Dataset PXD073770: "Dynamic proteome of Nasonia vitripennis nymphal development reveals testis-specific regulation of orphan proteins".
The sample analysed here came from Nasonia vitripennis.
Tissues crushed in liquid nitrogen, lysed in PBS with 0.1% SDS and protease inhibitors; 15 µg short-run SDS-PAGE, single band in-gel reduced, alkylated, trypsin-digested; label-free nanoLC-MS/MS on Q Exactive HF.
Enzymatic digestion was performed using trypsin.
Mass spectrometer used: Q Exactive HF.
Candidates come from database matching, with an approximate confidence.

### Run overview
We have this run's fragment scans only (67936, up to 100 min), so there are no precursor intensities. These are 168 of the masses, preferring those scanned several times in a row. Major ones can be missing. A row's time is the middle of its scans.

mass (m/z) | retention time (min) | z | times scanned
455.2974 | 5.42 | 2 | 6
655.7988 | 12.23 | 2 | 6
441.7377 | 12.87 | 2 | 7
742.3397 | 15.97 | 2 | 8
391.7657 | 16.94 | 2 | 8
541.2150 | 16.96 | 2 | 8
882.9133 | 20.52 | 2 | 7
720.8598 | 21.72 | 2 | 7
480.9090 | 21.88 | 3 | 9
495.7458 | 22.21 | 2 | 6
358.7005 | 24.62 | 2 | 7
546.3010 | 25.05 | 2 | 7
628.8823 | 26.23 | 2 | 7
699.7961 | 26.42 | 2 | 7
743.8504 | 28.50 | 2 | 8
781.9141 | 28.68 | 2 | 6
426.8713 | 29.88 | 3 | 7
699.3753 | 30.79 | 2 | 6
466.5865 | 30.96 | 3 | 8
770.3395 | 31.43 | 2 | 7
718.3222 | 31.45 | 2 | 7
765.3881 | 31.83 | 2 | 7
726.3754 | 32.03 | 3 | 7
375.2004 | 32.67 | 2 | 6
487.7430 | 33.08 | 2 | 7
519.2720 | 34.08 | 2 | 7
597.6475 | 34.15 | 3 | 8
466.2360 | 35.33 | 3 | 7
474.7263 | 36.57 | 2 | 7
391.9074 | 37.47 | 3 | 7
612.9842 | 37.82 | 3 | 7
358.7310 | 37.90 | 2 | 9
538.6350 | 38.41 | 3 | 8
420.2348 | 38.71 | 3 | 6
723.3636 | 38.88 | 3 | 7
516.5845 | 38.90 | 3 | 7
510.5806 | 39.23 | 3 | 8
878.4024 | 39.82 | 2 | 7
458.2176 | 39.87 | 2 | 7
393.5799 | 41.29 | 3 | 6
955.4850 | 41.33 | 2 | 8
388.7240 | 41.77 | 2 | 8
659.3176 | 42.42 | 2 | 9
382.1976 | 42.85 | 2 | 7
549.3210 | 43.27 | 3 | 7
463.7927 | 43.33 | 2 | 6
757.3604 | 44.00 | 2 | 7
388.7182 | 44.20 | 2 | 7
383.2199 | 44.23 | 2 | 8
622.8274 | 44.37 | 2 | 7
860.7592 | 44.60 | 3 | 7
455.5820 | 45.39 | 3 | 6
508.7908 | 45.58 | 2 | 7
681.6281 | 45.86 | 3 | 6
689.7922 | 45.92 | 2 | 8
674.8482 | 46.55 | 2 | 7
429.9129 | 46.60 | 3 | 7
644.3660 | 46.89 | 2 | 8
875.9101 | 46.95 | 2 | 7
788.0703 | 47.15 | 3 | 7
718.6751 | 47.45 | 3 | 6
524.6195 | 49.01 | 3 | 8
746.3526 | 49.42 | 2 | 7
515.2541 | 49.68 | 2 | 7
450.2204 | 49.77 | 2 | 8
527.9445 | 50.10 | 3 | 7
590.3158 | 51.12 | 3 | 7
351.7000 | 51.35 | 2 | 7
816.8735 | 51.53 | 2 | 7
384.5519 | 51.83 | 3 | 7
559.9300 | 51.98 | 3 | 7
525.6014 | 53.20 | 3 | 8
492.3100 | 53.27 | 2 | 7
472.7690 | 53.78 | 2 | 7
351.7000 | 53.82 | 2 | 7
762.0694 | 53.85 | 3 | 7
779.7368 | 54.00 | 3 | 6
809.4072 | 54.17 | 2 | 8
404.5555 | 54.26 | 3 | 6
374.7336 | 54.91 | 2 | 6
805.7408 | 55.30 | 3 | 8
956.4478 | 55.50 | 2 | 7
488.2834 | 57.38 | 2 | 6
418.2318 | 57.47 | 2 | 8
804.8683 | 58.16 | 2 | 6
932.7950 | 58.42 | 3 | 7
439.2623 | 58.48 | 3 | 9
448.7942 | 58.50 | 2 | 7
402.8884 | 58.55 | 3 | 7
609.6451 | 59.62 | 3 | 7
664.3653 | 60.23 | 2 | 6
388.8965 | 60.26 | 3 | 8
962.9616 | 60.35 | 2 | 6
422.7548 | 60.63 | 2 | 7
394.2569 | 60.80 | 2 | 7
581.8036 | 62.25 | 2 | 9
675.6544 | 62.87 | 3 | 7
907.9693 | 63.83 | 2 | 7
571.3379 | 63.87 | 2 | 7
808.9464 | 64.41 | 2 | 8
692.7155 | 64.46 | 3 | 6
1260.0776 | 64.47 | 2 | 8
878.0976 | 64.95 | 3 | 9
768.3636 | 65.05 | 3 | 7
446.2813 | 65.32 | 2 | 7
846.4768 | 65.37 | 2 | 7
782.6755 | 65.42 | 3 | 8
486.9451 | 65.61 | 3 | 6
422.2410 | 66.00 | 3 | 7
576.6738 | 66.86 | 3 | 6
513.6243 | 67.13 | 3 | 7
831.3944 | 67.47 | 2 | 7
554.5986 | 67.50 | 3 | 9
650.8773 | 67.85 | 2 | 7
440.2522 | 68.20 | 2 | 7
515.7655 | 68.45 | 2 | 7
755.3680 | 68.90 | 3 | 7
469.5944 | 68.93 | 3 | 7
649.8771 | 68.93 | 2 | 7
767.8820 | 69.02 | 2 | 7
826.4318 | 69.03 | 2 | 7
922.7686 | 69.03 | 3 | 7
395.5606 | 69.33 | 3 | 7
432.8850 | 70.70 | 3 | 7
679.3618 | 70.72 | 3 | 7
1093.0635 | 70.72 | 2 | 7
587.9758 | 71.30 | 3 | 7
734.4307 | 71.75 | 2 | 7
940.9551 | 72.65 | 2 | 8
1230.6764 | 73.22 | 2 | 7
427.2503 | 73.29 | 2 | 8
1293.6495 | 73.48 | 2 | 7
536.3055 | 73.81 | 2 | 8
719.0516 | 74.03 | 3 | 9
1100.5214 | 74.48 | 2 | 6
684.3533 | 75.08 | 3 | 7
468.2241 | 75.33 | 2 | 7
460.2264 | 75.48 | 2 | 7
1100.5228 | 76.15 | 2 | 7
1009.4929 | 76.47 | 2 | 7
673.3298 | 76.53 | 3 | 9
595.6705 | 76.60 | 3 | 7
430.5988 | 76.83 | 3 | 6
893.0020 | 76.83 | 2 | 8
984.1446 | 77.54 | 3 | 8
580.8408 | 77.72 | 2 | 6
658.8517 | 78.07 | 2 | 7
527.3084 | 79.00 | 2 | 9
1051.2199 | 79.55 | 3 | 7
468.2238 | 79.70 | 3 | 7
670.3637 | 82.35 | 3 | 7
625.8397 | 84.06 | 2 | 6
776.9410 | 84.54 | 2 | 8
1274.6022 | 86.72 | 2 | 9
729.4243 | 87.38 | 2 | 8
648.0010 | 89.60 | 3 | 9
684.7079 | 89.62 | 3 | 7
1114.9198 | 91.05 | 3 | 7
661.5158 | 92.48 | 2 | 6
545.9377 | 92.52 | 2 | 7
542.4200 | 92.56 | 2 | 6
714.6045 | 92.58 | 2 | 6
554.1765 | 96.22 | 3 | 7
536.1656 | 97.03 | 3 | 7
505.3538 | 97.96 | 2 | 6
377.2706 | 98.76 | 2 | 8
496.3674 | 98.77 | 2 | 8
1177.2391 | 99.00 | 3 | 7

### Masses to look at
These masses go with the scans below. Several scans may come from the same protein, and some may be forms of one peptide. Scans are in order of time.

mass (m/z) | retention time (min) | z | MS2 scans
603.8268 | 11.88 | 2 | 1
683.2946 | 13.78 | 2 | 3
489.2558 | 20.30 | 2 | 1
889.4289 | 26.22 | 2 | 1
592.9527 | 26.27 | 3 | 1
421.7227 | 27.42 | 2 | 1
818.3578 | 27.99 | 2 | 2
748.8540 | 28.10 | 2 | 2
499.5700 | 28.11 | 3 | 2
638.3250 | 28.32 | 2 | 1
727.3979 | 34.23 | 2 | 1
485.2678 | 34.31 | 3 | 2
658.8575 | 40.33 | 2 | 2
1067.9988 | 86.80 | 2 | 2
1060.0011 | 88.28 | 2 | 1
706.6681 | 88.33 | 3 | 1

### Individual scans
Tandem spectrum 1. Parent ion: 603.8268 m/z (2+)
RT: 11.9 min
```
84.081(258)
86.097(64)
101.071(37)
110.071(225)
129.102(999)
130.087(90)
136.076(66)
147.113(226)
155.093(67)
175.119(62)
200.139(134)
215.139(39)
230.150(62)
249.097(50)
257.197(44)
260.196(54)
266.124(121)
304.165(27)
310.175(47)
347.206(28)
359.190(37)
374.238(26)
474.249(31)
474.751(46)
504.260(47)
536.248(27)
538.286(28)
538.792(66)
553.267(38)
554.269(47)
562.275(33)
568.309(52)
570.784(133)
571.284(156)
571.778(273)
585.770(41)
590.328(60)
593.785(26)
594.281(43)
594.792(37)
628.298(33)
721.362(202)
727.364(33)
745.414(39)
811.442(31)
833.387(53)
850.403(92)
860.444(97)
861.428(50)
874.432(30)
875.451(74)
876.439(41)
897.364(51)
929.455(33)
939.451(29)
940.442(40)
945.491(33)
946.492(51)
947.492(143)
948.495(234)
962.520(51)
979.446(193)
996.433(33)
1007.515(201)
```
Assignments:
  147.113 y1
  260.196 y2
  374.238 y3
  745.414 y6
  860.444 y7
  1007.515 y8
  504.260 y8²⁺
  568.309 y9²⁺
  200.139 b2
  347.206 b3
  129.102 y1-H2O
  130.087 y1-NH3
  929.455 b8-H2O
  84.081 K-NH3 immonium
  86.097 L/I immonium
Proposed peptides:
1) AKFDENKNIK [99%]
From: NADH dehydrogenase [ubiquinone] 1 beta subcomplex subunit 9 (100113746, A0A7M6UVS2)
Another precursor seems to contribute: TKEEPQASYR (2+), giving y1 175.119, b2 230.150, b3 359.190, y6 721.362, y7 850.403, y8 979.446

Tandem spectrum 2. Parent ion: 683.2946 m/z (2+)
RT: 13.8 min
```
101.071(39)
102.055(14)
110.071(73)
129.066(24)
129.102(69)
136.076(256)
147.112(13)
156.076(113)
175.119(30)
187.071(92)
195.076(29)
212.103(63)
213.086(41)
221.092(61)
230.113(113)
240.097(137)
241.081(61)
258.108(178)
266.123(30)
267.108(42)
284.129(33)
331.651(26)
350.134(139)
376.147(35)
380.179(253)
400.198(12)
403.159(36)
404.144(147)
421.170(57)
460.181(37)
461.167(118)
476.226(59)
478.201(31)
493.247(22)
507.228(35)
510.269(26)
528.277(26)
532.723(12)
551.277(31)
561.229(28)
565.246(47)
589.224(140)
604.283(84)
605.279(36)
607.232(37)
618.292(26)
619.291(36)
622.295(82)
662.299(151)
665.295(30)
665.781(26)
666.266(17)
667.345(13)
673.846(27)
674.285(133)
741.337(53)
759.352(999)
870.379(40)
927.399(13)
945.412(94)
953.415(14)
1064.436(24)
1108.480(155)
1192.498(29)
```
Assignments:
  156.076 y1
  565.246 y5
  662.299 y6
  331.651 y6²⁺
  759.352 y7
  380.179 y7²⁺
  1108.480 y10
  258.108 b2
  421.170 b3
  607.232 b5
  266.123 y2-H2O
  267.108 y2-NH3
  741.337 y7-H2O
  240.097 b2-H2O
  241.081 b2-NH3
  403.159 b3-H2O
  404.144 b3-NH3
  460.181 b4-H2O
  461.167 b4-NH3
  589.224 b5-H2O
  1064.436 b10-H2O
  532.723 b10-H2O²⁺
  1192.498 b11-H2O
  101.071 a1
  230.113 a2
  674.285 prec-H2O²⁺
  187.071 GE internal
  221.092 YG internal
  350.134 EYG internal
  476.226 PPSGH internal
  507.228 PSGHQ internal
  604.283 PPSGHQ internal
  102.055 E immonium
  110.071 H immonium
  136.076 Y immonium
Proposed peptides:
1) QEYGEPPSGHQH [99%]
From: NADH dehydrogenase [ubiquinone] 1 beta subcomplex subunit 9 (100113746, A0A7M6UVS2)

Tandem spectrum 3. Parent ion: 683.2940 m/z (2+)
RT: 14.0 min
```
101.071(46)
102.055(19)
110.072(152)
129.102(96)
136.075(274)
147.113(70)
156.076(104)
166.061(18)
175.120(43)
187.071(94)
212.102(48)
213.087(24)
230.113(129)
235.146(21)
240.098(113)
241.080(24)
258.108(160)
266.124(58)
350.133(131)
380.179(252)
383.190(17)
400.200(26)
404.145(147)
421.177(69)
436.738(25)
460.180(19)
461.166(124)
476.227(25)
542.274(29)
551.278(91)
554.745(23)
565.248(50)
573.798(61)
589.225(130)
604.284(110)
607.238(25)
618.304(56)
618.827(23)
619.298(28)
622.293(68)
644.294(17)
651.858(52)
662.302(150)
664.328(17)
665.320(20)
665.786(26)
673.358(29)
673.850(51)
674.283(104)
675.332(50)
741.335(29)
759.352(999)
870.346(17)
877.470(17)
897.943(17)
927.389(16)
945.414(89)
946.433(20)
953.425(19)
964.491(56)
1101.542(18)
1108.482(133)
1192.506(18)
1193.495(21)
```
Same precursor as scan 2 and at about the same time. Recurring here: scan 2's b3, b5, y1, y5, y6, y7, y7²⁺ and y10.
Assignments:
  156.076 y1
  565.248 y5
  662.302 y6
  759.352 y7
  380.179 y7²⁺
  945.414 y9
  1108.482 y10
  554.745 y10²⁺
  258.108 b2
  421.177 b3
  607.238 b5
  266.124 y2-H2O
  644.294 y6-H2O
  741.335 y7-H2O
  240.098 b2-H2O
  241.080 b2-NH3
  404.145 b3-NH3
  460.180 b4-H2O
  461.166 b4-NH3
  589.225 b5-H2O
  927.389 b9-H2O
  1192.506 b11-H2O
  1193.495 b11-NH3
  101.071 a1
  230.113 a2
  674.283 prec-H2O²⁺
  187.071 GE internal
  350.133 EYG internal
  476.227 PPSGH internal
  604.284 PPSGHQ internal
  102.055 E immonium
  110.072 H immonium
  136.075 Y immonium
Proposed peptides:
1) QEYGEPPSGHQH [99%]
From: NADH dehydrogenase [ubiquinone] 1 beta subcomplex subunit 9 (100113746, A0A7M6UVS2)

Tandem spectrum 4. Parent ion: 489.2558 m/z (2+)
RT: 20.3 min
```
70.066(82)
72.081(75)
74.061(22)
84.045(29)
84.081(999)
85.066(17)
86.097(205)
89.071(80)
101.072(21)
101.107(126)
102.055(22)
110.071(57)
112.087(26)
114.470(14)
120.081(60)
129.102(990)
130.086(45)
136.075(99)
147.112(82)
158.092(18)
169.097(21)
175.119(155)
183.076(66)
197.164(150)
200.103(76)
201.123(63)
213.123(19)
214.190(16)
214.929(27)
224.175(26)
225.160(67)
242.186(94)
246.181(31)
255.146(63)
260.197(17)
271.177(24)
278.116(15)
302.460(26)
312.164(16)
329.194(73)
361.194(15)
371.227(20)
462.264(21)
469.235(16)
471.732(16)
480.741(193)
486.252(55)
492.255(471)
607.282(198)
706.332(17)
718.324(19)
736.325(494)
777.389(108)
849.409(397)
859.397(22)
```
Assignments:
  175.119 y1
  329.194 y3
  492.255 y4
  607.282 y5
  736.325 y6
  849.409 y7
  242.186 b2
  371.227 b3
  486.252 b4
  706.332 b6
  158.092 y1-NH3
  255.146 y2-NH3
  312.164 y3-NH3
  224.175 b2-H2O
  225.160 b2-NH3
  101.107 a1
  214.190 a2
  480.741 prec-NH3²⁺
  70.066 P immonium
  84.045 E-H2O immonium
  84.081 K-NH3 immonium
  86.097 L/I immonium
  102.055 E immonium
  112.087 R-NH3 immonium
  136.075 Y immonium
Proposed peptides:
1) KLEDYGPR [99%]
From: Major facilitator superfamily (MFS) profile domain-containing protein (100119649, A0A7M7G4Y1)

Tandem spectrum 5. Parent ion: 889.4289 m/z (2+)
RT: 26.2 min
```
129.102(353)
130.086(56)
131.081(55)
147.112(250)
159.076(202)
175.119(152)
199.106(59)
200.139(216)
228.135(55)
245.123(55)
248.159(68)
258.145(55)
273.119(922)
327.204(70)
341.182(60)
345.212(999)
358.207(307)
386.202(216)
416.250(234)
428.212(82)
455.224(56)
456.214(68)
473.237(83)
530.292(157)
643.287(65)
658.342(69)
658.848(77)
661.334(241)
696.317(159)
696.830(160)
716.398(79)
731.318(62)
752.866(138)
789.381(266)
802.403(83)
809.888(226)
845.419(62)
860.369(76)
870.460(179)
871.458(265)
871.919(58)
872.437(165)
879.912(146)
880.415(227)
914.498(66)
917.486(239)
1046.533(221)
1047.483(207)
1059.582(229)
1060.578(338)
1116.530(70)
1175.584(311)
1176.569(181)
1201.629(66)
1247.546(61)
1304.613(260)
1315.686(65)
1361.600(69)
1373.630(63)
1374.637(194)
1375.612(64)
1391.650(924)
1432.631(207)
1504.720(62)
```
Assignments:
  147.112 y1
  248.159 y2
  345.212 y3
  416.250 y4
  530.292 y5
  661.334 y6
  789.381 y7
  917.486 y8
  1046.533 y9
  1175.584 y10
  1304.613 y11
  1391.650 y12
  696.317 y12²⁺
  1504.720 y13
  752.866 y13²⁺
  809.888 y14²⁺
  845.419 y15²⁺
  159.076 b2
  273.119 b3
  386.202 b4
  473.237 b5
  731.318 b7
  860.369 b8
  1116.530 b10
  1247.546 b11
  1361.600 b12
  1432.631 b13
  129.102 y1-H2O
  130.086 y1-NH3
  327.204 y3-H2O
  1373.630 y12-H2O
  1374.637 y12-NH3
  455.224 b5-H2O
  456.214 b5-NH3
  131.081 a2
  245.123 a3
  358.207 a4
  879.912 prec-H2O²⁺
  880.415 prec-NH3²⁺
  199.106 PT internal
  200.139 NI-CO internal
  228.135 NI internal
  258.145 EK internal
Proposed peptides:
1) SANISEEEKQMNAPTK isolated at M+1 [99%]
From: Major facilitator superfamily (MFS) profile domain-containing protein (100119649, A0A7M7G4Y1)

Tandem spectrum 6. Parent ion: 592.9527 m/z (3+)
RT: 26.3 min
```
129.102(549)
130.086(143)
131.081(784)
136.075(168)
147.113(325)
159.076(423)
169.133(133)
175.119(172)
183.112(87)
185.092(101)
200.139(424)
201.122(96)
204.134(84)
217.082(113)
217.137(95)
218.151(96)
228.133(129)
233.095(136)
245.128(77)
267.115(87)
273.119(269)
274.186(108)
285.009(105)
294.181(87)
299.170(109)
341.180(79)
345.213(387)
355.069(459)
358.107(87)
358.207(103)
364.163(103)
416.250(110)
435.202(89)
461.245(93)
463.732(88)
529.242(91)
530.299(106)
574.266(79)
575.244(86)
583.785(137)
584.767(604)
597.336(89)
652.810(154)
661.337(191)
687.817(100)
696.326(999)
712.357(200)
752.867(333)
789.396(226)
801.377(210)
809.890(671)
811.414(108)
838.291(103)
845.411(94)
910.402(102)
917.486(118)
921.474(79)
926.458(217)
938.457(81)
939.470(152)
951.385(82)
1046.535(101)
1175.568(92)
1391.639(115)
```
Assignments:
  147.113 y1
  345.213 y3
  416.250 y4
  661.337 y6
  789.396 y7
  917.486 y8
  1046.535 y9
  1175.568 y10
  652.810 y11²⁺
  1391.639 y12
  696.326 y12²⁺
  752.867 y13²⁺
  809.890 y14²⁺
  845.411 y15²⁺
  159.076 b2
  273.119 b3
  129.102 y1-H2O
  130.086 y1-NH3
  687.817 y12-NH3²⁺
  801.377 y14-NH3²⁺
  131.081 a2
  183.112 IS-H2O internal
  200.139 NI-CO internal
  201.122 IS internal
  217.082 SE internal
  228.133 NI internal
  299.170 ANI internal
Proposed peptides:
1) SANISEEEKQMNAPTK [99%]
From: Major facilitator superfamily (MFS) profile domain-containing protein (100119649, A0A7M7G4Y1)

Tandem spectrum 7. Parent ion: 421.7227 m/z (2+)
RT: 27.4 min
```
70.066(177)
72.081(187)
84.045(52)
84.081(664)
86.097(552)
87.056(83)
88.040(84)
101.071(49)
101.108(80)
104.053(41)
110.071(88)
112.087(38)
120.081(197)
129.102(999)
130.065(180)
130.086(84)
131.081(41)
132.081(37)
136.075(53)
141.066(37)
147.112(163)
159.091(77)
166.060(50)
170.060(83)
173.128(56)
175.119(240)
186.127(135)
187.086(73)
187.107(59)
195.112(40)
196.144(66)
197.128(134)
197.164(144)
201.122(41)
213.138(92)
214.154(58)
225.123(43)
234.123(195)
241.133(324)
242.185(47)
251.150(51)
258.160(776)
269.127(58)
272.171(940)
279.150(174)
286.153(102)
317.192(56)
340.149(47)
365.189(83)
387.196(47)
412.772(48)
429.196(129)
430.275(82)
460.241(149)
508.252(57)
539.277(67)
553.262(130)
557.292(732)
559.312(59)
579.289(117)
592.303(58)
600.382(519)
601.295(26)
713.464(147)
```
Assignments:
  147.112 y1
  460.241 y4
  557.292 y5
  279.150 y5²⁺
  286.153 b2
  129.102 y1-H2O
  130.086 y1-NH3
  539.277 y5-H2O
  258.160 a2
  70.066 P immonium
  72.081 V immonium
  84.045 E-H2O immonium
  84.081 K-NH3 immonium
  101.108 K immonium
  159.091 W immonium
Proposed peptides:
1) WVPPSEK [50%]
From: Major facilitator superfamily (MFS) profile domain-containing protein (100119649, A0A7M7G4Y1), if the peptide is right
Another precursor seems to contribute: KIGLIAAR (2+), giving y1 175.119, b2 242.185, y3 317.192, y4 430.275, y6 600.382, y7 713.464

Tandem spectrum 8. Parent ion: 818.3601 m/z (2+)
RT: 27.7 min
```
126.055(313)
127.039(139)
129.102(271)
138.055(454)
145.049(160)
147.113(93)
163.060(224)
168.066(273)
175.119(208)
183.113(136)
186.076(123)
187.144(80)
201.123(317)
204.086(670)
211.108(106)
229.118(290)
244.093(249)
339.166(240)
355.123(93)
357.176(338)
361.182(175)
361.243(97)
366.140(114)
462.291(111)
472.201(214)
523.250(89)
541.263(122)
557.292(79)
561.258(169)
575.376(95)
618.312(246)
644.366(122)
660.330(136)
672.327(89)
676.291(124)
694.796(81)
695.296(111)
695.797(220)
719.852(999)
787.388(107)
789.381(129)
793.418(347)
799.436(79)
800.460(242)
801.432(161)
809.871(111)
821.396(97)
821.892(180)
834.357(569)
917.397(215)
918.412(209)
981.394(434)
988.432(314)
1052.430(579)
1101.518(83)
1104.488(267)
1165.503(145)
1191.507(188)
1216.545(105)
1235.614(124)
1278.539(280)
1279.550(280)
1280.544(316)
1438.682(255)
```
Assignments:
  660.330 y5
  918.412 y7
  1104.488 y9
  1191.507 y10
  1278.539 y11
  229.118 b2
  357.176 b3
  694.796 y12-H2O²⁺
  695.296 y12-NH3²⁺
  211.108 b2-H2O
  339.166 b3-H2O
  201.123 a2
  695.797 y12-NH3²⁺ M+1
  1279.550 y11 M+1
  1280.544 y11 M+2
Proposed peptides:
1) EVQSSGEEEENERL isolated at M+1 [99%]
From: Major facilitator superfamily (MFS) profile domain-containing protein (100119649, A0A7M7G4Y1)

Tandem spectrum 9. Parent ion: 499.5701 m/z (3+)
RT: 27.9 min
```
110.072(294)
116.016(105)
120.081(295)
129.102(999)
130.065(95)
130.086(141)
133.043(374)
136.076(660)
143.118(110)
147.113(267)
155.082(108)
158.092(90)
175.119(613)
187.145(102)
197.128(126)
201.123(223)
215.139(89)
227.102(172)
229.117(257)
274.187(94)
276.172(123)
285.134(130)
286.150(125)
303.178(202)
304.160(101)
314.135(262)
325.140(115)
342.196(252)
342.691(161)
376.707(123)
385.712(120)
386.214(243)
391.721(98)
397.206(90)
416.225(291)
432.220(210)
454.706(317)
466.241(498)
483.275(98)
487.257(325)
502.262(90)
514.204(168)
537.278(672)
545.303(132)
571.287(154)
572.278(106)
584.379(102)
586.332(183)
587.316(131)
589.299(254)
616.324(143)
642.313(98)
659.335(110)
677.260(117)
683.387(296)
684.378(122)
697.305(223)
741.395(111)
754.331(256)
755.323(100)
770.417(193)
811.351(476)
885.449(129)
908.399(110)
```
Assignments:
  175.119 y1
  303.178 y2
  466.241 y3
  537.278 y4
  697.305 y5
  754.331 y6
  811.351 y7
  908.399 y8
  454.706 y8²⁺
  276.172 b2
  502.262 b4
  589.299 b5
  158.092 y1-NH3
  286.150 y2-NH3
  571.287 b5-H2O
  314.135 PES internal
  120.081 F immonium
  133.043 C(cam) immonium
  136.076 Y immonium
Proposed peptides:
1) KFPESPGGC[Carbamidomethyl]AYQR [99%]
From: NADH dehydrogenase [ubiquinone] 1 beta subcomplex subunit 9 (100113746, A0A7M6UVS2)
Another precursor seems to contribute: IDSPVAPGSR (2+), giving b2 229.117, y4 416.225, y6 586.332, y7 683.387, y8 770.417

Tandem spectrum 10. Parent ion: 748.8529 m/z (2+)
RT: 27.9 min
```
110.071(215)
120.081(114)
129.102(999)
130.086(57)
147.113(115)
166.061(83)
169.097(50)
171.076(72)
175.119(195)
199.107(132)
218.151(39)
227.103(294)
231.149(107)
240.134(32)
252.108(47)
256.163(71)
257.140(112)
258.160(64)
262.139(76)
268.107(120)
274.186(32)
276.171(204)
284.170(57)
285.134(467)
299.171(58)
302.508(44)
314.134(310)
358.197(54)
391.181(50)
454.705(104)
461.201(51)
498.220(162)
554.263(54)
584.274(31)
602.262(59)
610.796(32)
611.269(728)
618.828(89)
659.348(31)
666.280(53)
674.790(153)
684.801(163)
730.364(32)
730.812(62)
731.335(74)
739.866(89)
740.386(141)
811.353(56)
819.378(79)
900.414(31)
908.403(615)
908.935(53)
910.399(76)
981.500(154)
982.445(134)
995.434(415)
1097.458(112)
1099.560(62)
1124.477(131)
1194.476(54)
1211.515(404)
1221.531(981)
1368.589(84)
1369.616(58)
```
The same neutral mass as scan 9, at another charge and at about the same time. Shared peaks include that scan's b2, y1, y7, y8 and y8²⁺.
Assignments:
  175.119 y1
  811.353 y7
  908.403 y8
  454.705 y8²⁺
  995.434 y9
  498.220 y9²⁺
  1124.477 y10
  1221.531 y11
  611.269 y11²⁺
  1368.589 y12
  684.801 y12²⁺
  276.171 b2
  602.262 y11-H2O²⁺
  258.160 b2-H2O
  199.107 PE-CO internal
  227.103 PE internal
  314.134 PES internal
  461.201 FPES internal
  120.081 F immonium
Proposed peptides:
1) KFPESPGGC[Carbamidomethyl]AYQR [99%]
From: NADH dehydrogenase [ubiquinone] 1 beta subcomplex subunit 9 (100113746, A0A7M6UVS2)

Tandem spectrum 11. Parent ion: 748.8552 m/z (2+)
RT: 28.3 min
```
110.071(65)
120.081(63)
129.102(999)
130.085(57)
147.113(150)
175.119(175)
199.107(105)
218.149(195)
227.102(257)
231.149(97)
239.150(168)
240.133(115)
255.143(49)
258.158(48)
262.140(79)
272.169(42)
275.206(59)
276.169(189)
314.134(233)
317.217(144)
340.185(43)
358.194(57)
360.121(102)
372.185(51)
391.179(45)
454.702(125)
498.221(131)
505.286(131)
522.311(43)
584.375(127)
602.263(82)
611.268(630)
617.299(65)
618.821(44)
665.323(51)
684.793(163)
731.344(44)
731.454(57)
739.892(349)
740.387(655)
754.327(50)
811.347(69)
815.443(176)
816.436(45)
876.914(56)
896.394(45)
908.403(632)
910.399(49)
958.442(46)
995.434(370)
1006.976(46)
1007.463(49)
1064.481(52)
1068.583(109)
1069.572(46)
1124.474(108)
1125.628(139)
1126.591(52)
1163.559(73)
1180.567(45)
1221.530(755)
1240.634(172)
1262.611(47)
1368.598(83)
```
The same precursor as scan 10 and at about the same time. The peaks in common include scan 10's y8²⁺, y9, y9²⁺, y10, y11, y11²⁺, y12 and y12²⁺.
Assignments:
  175.119 y1
  754.327 y6
  811.347 y7
  908.403 y8
  454.702 y8²⁺
  995.434 y9
  498.221 y9²⁺
  1124.474 y10
  1221.530 y11
  611.268 y11²⁺
  1368.598 y12
  684.793 y12²⁺
  276.169 b2
  372.185 b7²⁺
  602.263 y11-H2O²⁺
  258.158 b2-H2O
  314.134 PES internal
  120.081 F immonium
Proposed peptides:
1) KFPESPGGC[Carbamidomethyl]AYQR [90%]
From: NADH dehydrogenase [ubiquinone] 1 beta subcomplex subunit 9 (100113746, A0A7M6UVS2)
Another precursor seems to contribute: QKDGPGVC[Carbamidomethyl]APAVVAK (2+), giving y1 147.113, y2 218.149, y3 317.217, y6 584.375, y8 815.443, y11 1068.583, b12 1180.567, y13 1240.634

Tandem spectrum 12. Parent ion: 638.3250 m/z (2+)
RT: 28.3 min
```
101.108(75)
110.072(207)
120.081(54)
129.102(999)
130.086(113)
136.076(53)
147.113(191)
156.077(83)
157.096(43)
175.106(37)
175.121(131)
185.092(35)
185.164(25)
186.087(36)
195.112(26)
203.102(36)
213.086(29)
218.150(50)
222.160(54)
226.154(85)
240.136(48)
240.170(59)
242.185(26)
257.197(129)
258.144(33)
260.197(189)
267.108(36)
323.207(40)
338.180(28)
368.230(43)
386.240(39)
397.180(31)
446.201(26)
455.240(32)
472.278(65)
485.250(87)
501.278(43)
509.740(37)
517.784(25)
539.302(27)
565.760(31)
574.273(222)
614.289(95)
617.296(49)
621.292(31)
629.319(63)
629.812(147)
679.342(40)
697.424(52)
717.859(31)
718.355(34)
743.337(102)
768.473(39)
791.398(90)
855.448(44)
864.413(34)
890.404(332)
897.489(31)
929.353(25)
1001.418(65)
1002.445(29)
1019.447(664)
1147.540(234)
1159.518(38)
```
Assignments:
  175.121 y1
  338.180 y2
  485.250 y3
  614.289 y4
  743.337 y5
  890.404 y6
  1019.447 y7
  1147.540 y8
  574.273 y8²⁺
  257.197 b2
  386.240 b3
  791.398 b6
  565.760 y8-NH3²⁺
  240.170 b2-NH3
  368.230 b3-H2O
  101.108 a1
  629.319 prec-H2O²⁺
  629.812 prec-NH3²⁺
  240.136 KE-H2O internal
  258.144 KE internal
  120.081 F immonium
  136.076 Y immonium
Proposed peptides:
1) KKEFEEFYR [99%]
From: NADH dehydrogenase [ubiquinone] 1 beta subcomplex subunit 9 (100113746, A0A7M6UVS2)

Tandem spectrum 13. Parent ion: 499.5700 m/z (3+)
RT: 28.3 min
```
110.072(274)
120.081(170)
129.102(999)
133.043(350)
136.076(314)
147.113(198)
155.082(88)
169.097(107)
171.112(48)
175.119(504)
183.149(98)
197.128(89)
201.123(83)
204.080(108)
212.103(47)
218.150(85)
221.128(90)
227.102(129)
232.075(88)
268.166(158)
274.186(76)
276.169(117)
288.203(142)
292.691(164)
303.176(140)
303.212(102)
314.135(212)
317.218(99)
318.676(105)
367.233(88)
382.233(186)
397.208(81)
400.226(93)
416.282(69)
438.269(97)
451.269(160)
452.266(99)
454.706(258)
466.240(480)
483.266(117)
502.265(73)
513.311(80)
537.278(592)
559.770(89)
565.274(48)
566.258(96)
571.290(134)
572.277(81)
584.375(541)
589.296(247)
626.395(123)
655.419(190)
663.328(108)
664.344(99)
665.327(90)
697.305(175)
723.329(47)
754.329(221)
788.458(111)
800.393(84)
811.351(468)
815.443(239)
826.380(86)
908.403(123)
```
The same precursor as scan 9 and at about the same time. Shared peaks include scan 9's y2, y3, y4, y5, y6, y7, y8 and y8²⁺.
Assignments:
  175.119 y1
  303.176 y2
  466.240 y3
  537.278 y4
  697.305 y5
  754.329 y6
  811.351 y7
  908.403 y8
  454.706 y8²⁺
  276.169 b2
  502.265 b4
  589.296 b5
  800.393 b8
  571.290 b5-H2O
  212.103 PGG internal
  314.135 PES internal
  120.081 F immonium
  133.043 C(cam) immonium
  136.076 Y immonium
Proposed peptides:
1) KFPESPGGC[Carbamidomethyl]AYQR [99%]
From: NADH dehydrogenase [ubiquinone] 1 beta subcomplex subunit 9 (100113746, A0A7M6UVS2)

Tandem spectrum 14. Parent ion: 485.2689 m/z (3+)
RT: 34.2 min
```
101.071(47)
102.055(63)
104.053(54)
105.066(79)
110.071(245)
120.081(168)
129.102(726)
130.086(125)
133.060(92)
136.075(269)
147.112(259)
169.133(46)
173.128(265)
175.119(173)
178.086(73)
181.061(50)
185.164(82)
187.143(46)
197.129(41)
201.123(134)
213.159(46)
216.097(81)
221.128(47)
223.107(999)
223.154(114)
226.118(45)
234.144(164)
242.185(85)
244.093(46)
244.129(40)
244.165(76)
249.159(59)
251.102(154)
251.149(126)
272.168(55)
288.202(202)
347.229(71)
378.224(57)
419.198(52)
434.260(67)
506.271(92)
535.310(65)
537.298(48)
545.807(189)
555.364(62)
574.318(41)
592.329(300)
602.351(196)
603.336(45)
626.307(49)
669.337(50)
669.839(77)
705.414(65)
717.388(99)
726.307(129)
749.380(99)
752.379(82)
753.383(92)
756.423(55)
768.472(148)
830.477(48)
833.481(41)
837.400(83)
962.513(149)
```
Assignments:
  147.112 y1
  234.144 y2
  347.229 y3
  434.260 y4
  535.310 y5
  592.329 y6
  705.414 y7
  962.513 y9
  545.807 y10²⁺
  602.351 y11²⁺
  251.102 b2
  749.380 b6
  129.102 y1-H2O
  130.086 y1-NH3
  574.318 y6-H2O
  537.298 y10-NH3²⁺
  223.107 a2
  173.128 SI-CO internal
  201.123 SI internal
  242.185 IK internal
  101.071 Q immonium
  102.055 E immonium
  136.075 Y immonium
Proposed peptides:
1) SYIKEQIGTSISK [99%]
From: Major facilitator superfamily (MFS) profile domain-containing protein (100119649, A0A7M7G4Y1)

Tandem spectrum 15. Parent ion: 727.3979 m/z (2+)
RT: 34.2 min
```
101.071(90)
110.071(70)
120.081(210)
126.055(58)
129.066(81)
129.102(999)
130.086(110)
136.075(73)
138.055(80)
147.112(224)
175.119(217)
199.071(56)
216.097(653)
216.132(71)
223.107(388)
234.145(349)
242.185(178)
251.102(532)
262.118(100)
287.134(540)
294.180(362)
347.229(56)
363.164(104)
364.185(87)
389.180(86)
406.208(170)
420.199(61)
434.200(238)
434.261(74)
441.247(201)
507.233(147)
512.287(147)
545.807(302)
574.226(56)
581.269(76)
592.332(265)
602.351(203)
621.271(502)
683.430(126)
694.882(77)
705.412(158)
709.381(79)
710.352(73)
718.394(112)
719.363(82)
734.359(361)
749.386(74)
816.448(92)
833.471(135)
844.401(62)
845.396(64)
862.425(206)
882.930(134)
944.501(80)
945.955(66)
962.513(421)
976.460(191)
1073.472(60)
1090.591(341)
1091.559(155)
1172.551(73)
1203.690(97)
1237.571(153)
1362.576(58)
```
Same neutral mass as scan 14, at another charge and at about the same time. Recurring here: scan 14's y2, y3, y4, y6, y7, y9, y10²⁺ and y11²⁺.
Assignments:
  147.112 y1
  234.145 y2
  347.229 y3
  434.261 y4
  592.332 y6
  705.412 y7
  833.471 y8
  962.513 y9
  545.807 y10²⁺
  1203.690 y11
  602.351 y11²⁺
  251.102 b2
  364.185 b3
  749.386 b6
  129.102 y1-H2O
  130.086 y1-NH3
  216.132 y2-H2O
  816.448 y8-NH3
  944.501 y9-H2O
  223.107 a2
  718.394 prec-H2O²⁺
  101.071 Q immonium
  136.075 Y immonium
Proposed peptides:
1) SYIKEQIGTSISK [99%]
From: Major facilitator superfamily (MFS) profile domain-containing protein (100119649, A0A7M7G4Y1)
Another precursor seems to contribute: TNFNNQINSNMR (2+), giving y1 175.119, b2 216.097, b3 363.164, y3 420.199, y4 507.233, y5 621.271, y6 734.359, y8 976.460, y10 1237.571

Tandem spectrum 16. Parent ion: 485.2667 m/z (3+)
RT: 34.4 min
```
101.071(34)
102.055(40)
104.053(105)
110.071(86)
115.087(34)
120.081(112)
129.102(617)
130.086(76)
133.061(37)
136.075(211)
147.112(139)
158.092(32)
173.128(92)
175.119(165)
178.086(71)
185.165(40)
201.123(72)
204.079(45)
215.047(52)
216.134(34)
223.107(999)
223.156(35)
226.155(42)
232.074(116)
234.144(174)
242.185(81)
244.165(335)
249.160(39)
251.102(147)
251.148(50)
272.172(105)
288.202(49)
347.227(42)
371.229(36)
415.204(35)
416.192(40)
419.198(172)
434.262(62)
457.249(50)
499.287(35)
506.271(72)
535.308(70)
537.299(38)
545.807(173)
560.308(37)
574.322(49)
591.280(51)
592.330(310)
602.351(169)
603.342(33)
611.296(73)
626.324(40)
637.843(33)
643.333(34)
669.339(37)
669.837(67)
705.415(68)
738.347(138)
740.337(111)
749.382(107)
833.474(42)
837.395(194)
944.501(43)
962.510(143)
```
The same neutral mass as scan 15, in a different charge state and at about the same time. The peaks in common include that scan's y3, y4, y6, y7, y8, y9, y10²⁺ and y11²⁺.
Assignments:
  147.112 y1
  234.144 y2
  347.227 y3
  434.262 y4
  535.308 y5
  592.330 y6
  705.415 y7
  833.474 y8
  962.510 y9
  545.807 y10²⁺
  602.351 y11²⁺
  251.102 b2
  749.382 b6
  129.102 y1-H2O
  130.086 y1-NH3
  216.134 y2-H2O
  574.322 y6-H2O
  944.501 y9-H2O
  537.299 y10-NH3²⁺
  223.107 a2
  173.128 SI-CO internal
  201.123 SI internal
  242.185 IK internal
  371.229 IKE internal
  499.287 IKEQ internal
  101.071 Q immonium
  102.055 E immonium
  136.075 Y immonium
Proposed peptides:
1) SYIKEQIGTSISK [99%]
From: Major facilitator superfamily (MFS) profile domain-containing protein (100119649, A0A7M7G4Y1)

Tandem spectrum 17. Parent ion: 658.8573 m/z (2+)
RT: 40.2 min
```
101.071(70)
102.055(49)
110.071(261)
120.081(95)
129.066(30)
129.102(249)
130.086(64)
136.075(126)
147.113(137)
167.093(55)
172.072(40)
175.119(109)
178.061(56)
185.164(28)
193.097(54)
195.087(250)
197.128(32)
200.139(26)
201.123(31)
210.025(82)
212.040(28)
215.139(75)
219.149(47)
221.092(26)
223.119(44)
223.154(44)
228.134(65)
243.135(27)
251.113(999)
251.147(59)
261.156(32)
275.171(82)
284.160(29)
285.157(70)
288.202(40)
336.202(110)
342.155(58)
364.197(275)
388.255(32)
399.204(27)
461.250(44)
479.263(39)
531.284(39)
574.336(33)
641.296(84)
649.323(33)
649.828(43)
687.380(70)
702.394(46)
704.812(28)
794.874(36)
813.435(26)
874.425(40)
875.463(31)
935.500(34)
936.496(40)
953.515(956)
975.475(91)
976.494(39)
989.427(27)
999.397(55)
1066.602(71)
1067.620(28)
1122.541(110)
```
Assignments:
  175.119 y1
  953.515 y9
  1066.602 y10
  251.113 b2
  364.197 b3
  461.250 b4
  935.500 y9-H2O
  936.496 y9-NH3
  223.119 a2
  336.202 a3
  223.154 HI-CO internal
  251.147 HI internal
  110.071 H immonium
Proposed peptides:
1) [Acetyl]-AHIPTGLVSHSR [90%]
From: NADH dehydrogenase [ubiquinone] 1 beta subcomplex subunit 9 (100113746, A0A7M6UVS2)

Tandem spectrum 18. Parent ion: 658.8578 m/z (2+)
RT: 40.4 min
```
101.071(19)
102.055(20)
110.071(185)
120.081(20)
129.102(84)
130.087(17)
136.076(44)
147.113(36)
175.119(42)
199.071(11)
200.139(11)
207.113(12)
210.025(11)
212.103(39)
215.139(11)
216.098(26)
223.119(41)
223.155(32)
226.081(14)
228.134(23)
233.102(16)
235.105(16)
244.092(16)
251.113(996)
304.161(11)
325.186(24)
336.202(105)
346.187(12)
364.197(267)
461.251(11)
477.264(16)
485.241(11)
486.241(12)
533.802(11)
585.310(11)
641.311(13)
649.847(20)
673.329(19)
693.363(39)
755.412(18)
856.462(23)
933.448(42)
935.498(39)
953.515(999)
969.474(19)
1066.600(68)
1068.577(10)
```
The same precursor as scan 17 and at about the same time. Shared peaks include that scan's b2, b3, b4, y1, y9 and y10.
Assignments:
  175.119 y1
  486.241 y4
  585.310 y5
  755.412 y7
  856.462 y8
  953.515 y9
  477.264 y9²⁺
  1066.600 y10
  533.802 y10²⁺
  251.113 b2
  364.197 b3
  461.251 b4
  935.498 y9-H2O
  233.102 b2-H2O
  346.187 b3-H2O
  223.119 a2
  336.202 a3
  649.847 prec-H2O²⁺
  110.071 H immonium
Proposed peptides:
1) [Acetyl]-AHIPTGLVSHSR [99%]
From: NADH dehydrogenase [ubiquinone] 1 beta subcomplex subunit 9 (100113746, A0A7M6UVS2)

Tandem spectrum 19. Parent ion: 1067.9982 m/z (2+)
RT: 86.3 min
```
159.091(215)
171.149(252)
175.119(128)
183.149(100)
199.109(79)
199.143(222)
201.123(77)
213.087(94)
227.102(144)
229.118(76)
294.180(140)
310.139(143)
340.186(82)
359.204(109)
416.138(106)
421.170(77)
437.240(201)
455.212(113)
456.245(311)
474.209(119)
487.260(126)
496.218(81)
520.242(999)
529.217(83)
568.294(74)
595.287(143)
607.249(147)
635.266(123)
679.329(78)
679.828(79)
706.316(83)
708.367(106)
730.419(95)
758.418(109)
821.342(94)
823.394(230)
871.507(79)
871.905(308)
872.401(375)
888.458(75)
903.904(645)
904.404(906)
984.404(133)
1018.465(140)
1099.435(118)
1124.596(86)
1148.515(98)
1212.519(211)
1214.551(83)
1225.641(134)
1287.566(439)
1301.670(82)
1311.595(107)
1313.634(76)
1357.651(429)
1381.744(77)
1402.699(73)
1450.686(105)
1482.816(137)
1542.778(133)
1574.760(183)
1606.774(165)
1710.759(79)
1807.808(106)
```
Assignments:
  520.242 y4
  635.266 y5
  821.342 y6
  984.404 y7
  1099.435 y8
  1212.519 y9
  1311.595 y10
  903.904 y14²⁺
  199.143 b2
  823.394 b7
  1313.634 b11
  456.245 y4-CH4SO
  1148.515 y9-CH4SO
  871.905 y14-CH4SO²⁺
  171.149 a2
  310.139 PPD internal
  496.218 PPDW internal
  595.287 PPDWV internal
  708.367 PPDWVL internal
  159.091 W immonium
  872.401 y14-CH4SO²⁺ M+1
  904.404 y14²⁺ M+1
Proposed peptides:
1) VVEPPDWVLDYWDPM[Oxidation]EK isolated at M+1 [98%]
From: NADH dehydrogenase [ubiquinone] 1 beta subcomplex subunit 9 (100113746, A0A7M6UVS2)

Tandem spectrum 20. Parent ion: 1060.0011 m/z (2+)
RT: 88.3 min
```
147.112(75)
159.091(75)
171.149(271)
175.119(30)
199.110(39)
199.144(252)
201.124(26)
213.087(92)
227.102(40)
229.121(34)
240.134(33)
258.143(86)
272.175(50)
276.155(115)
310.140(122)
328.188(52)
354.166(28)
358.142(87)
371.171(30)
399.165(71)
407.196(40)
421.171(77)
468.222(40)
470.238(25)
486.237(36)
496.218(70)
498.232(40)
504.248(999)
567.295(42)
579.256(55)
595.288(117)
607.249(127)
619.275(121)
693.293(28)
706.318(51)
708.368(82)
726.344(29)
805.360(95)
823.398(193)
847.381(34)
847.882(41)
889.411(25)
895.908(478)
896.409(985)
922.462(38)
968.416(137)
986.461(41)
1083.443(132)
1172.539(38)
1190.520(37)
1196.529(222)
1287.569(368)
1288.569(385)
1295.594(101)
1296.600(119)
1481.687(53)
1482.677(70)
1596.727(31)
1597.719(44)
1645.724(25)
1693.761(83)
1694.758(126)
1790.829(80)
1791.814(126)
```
Assignments:
  147.112 y1
  276.155 y2
  407.196 y3
  504.248 y4
  619.275 y5
  805.360 y6
  968.416 y7
  1083.443 y8
  1196.529 y9
  1295.594 y10
  1481.687 y11
  1693.761 y13
  847.381 y13²⁺
  1790.829 y14
  895.908 y14²⁺
  199.144 b2
  328.188 b3
  823.398 b7
  922.462 b8
  258.143 y2-H2O
  486.237 y4-H2O
  171.149 a2
  213.087 PD internal
  227.102 EP internal
  310.140 PPD internal
  358.142 PME internal
  399.165 PDW internal
  496.218 PPDW internal
  498.232 PDWV internal
  595.288 PPDWV internal
  708.368 PPDWVL internal
  726.344 PDWVLD internal
  159.091 W immonium
  847.882 y13²⁺ M+1
  896.409 y14²⁺ M+1
  1296.600 y10 M+1
  1694.758 y13 M+1
Proposed peptides:
1) VVEPPDWVLDYWDPMEK isolated at M+1 [99%]
From: NADH dehydrogenase [ubiquinone] 1 beta subcomplex subunit 9 (100113746, A0A7M6UVS2)

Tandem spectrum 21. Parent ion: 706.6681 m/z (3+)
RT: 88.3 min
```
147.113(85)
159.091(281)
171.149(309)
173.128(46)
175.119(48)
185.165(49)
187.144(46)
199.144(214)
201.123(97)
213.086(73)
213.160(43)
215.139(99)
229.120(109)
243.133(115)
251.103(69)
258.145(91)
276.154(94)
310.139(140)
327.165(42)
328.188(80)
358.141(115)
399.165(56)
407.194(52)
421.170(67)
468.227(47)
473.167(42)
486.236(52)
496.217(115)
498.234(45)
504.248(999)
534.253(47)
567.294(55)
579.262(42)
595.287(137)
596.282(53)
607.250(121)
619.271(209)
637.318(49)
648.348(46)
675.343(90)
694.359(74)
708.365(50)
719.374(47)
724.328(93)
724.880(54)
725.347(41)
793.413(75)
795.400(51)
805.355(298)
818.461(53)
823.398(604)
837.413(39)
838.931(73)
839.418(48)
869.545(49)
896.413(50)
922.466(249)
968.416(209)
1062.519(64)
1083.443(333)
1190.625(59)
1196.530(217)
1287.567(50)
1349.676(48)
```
Assignments:
  147.113 y1
  276.154 y2
  407.194 y3
  504.248 y4
  619.271 y5
  310.139 y5²⁺
  805.355 y6
  968.416 y7
  1083.443 y8
  1196.530 y9
  199.144 b2
  328.188 b3
  637.318 b6
  823.398 b7
  922.466 b8
  258.145 y2-H2O
  486.236 y4-H2O
  171.149 a2
  795.400 a7
  185.165 VL-CO internal
  201.123 VE-CO internal
  213.086 PD internal
  213.160 VL internal
  229.120 VE internal
  358.141 PME internal
  399.165 PDW internal
  473.167 DPME internal
  496.217 PPDW internal
  498.234 PDWV internal
  595.287 PPDWV internal
  708.365 PPDWVL internal
  159.091 W immonium
Proposed peptides:
1) VVEPPDWVLDYWDPMEK [99%]
From: NADH dehydrogenase [ubiquinone] 1 beta subcomplex subunit 9 (100113746, A0A7M6UVS2)

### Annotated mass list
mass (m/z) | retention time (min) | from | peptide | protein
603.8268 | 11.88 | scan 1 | AKFDENKNIK | NADH dehydrogenase [ubiquinone] 1 beta subcomplex subunit 9 (A0A7M6UVS2)
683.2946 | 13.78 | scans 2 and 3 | QEYGEPPSGHQH | NADH dehydrogenase [ubiquinone] 1 beta subcomplex subunit 9 (A0A7M6UVS2)
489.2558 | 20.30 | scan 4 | KLEDYGPR | Major facilitator superfamily (MFS) profile domain-containing protein (A0A7M7G4Y1)
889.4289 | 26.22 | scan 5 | SANISEEEKQMNAPTK isolated at M+1 | Major facilitator superfamily (MFS) profile domain-containing protein (A0A7M7G4Y1)
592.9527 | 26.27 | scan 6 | SANISEEEKQMNAPTK | Major facilitator superfamily (MFS) profile domain-containing protein (A0A7M7G4Y1)
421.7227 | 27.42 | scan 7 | WVPPSEK (uncertain) | Major facilitator superfamily (MFS) profile domain-containing protein (A0A7M7G4Y1), if the peptide is right
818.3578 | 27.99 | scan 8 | EVQSSGEEEENERL isolated at M+1 | Major facilitator superfamily (MFS) profile domain-containing protein (A0A7M7G4Y1)
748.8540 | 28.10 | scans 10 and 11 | KFPESPGGC[Carbamidomethyl]AYQR | NADH dehydrogenase [ubiquinone] 1 beta subcomplex subunit 9 (A0A7M6UVS2)
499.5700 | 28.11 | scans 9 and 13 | KFPESPGGC[Carbamidomethyl]AYQR | NADH dehydrogenase [ubiquinone] 1 beta subcomplex subunit 9 (A0A7M6UVS2)
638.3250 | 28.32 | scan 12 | KKEFEEFYR | NADH dehydrogenase [ubiquinone] 1 beta subcomplex subunit 9 (A0A7M6UVS2)
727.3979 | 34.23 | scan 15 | SYIKEQIGTSISK | Major facilitator superfamily (MFS) profile domain-containing protein (A0A7M7G4Y1)
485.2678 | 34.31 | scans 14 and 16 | SYIKEQIGTSISK | Major facilitator superfamily (MFS) profile domain-containing protein (A0A7M7G4Y1)
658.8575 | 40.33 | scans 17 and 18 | [Acetyl]-AHIPTGLVSHSR | NADH dehydrogenase [ubiquinone] 1 beta subcomplex subunit 9 (A0A7M6UVS2)
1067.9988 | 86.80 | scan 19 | VVEPPDWVLDYWDPM[Oxidation]EK isolated at M+1 | NADH dehydrogenase [ubiquinone] 1 beta subcomplex subunit 9 (A0A7M6UVS2)
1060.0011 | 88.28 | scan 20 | VVEPPDWVLDYWDPMEK isolated at M+1 | NADH dehydrogenase [ubiquinone] 1 beta subcomplex subunit 9 (A0A7M6UVS2)
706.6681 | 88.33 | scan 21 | VVEPPDWVLDYWDPMEK | NADH dehydrogenase [ubiquinone] 1 beta subcomplex subunit 9 (A0A7M6UVS2)

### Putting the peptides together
- Scans 1, 2, 3, 9, 10, 11, 12, 13, 17, 18, 19, 20 and 21: 6 peptides of NADH dehydrogenase [ubiquinone] 1 beta subcomplex subunit 9 (100113746, A0A7M6UVS2). These scans cover residues 2-13, 45-54, 80-109 and 123-143 of its 143 residues.
- Scans 4, 5, 6, 8, 14, 15 and 16: 4 peptides of Major facilitator superfamily (MFS) profile domain-containing protein (100119649, A0A7M7G4Y1). These scans cover residues 70-77, 240-252 and 472-501 of its 501 residues. Scan 7 may belong here too.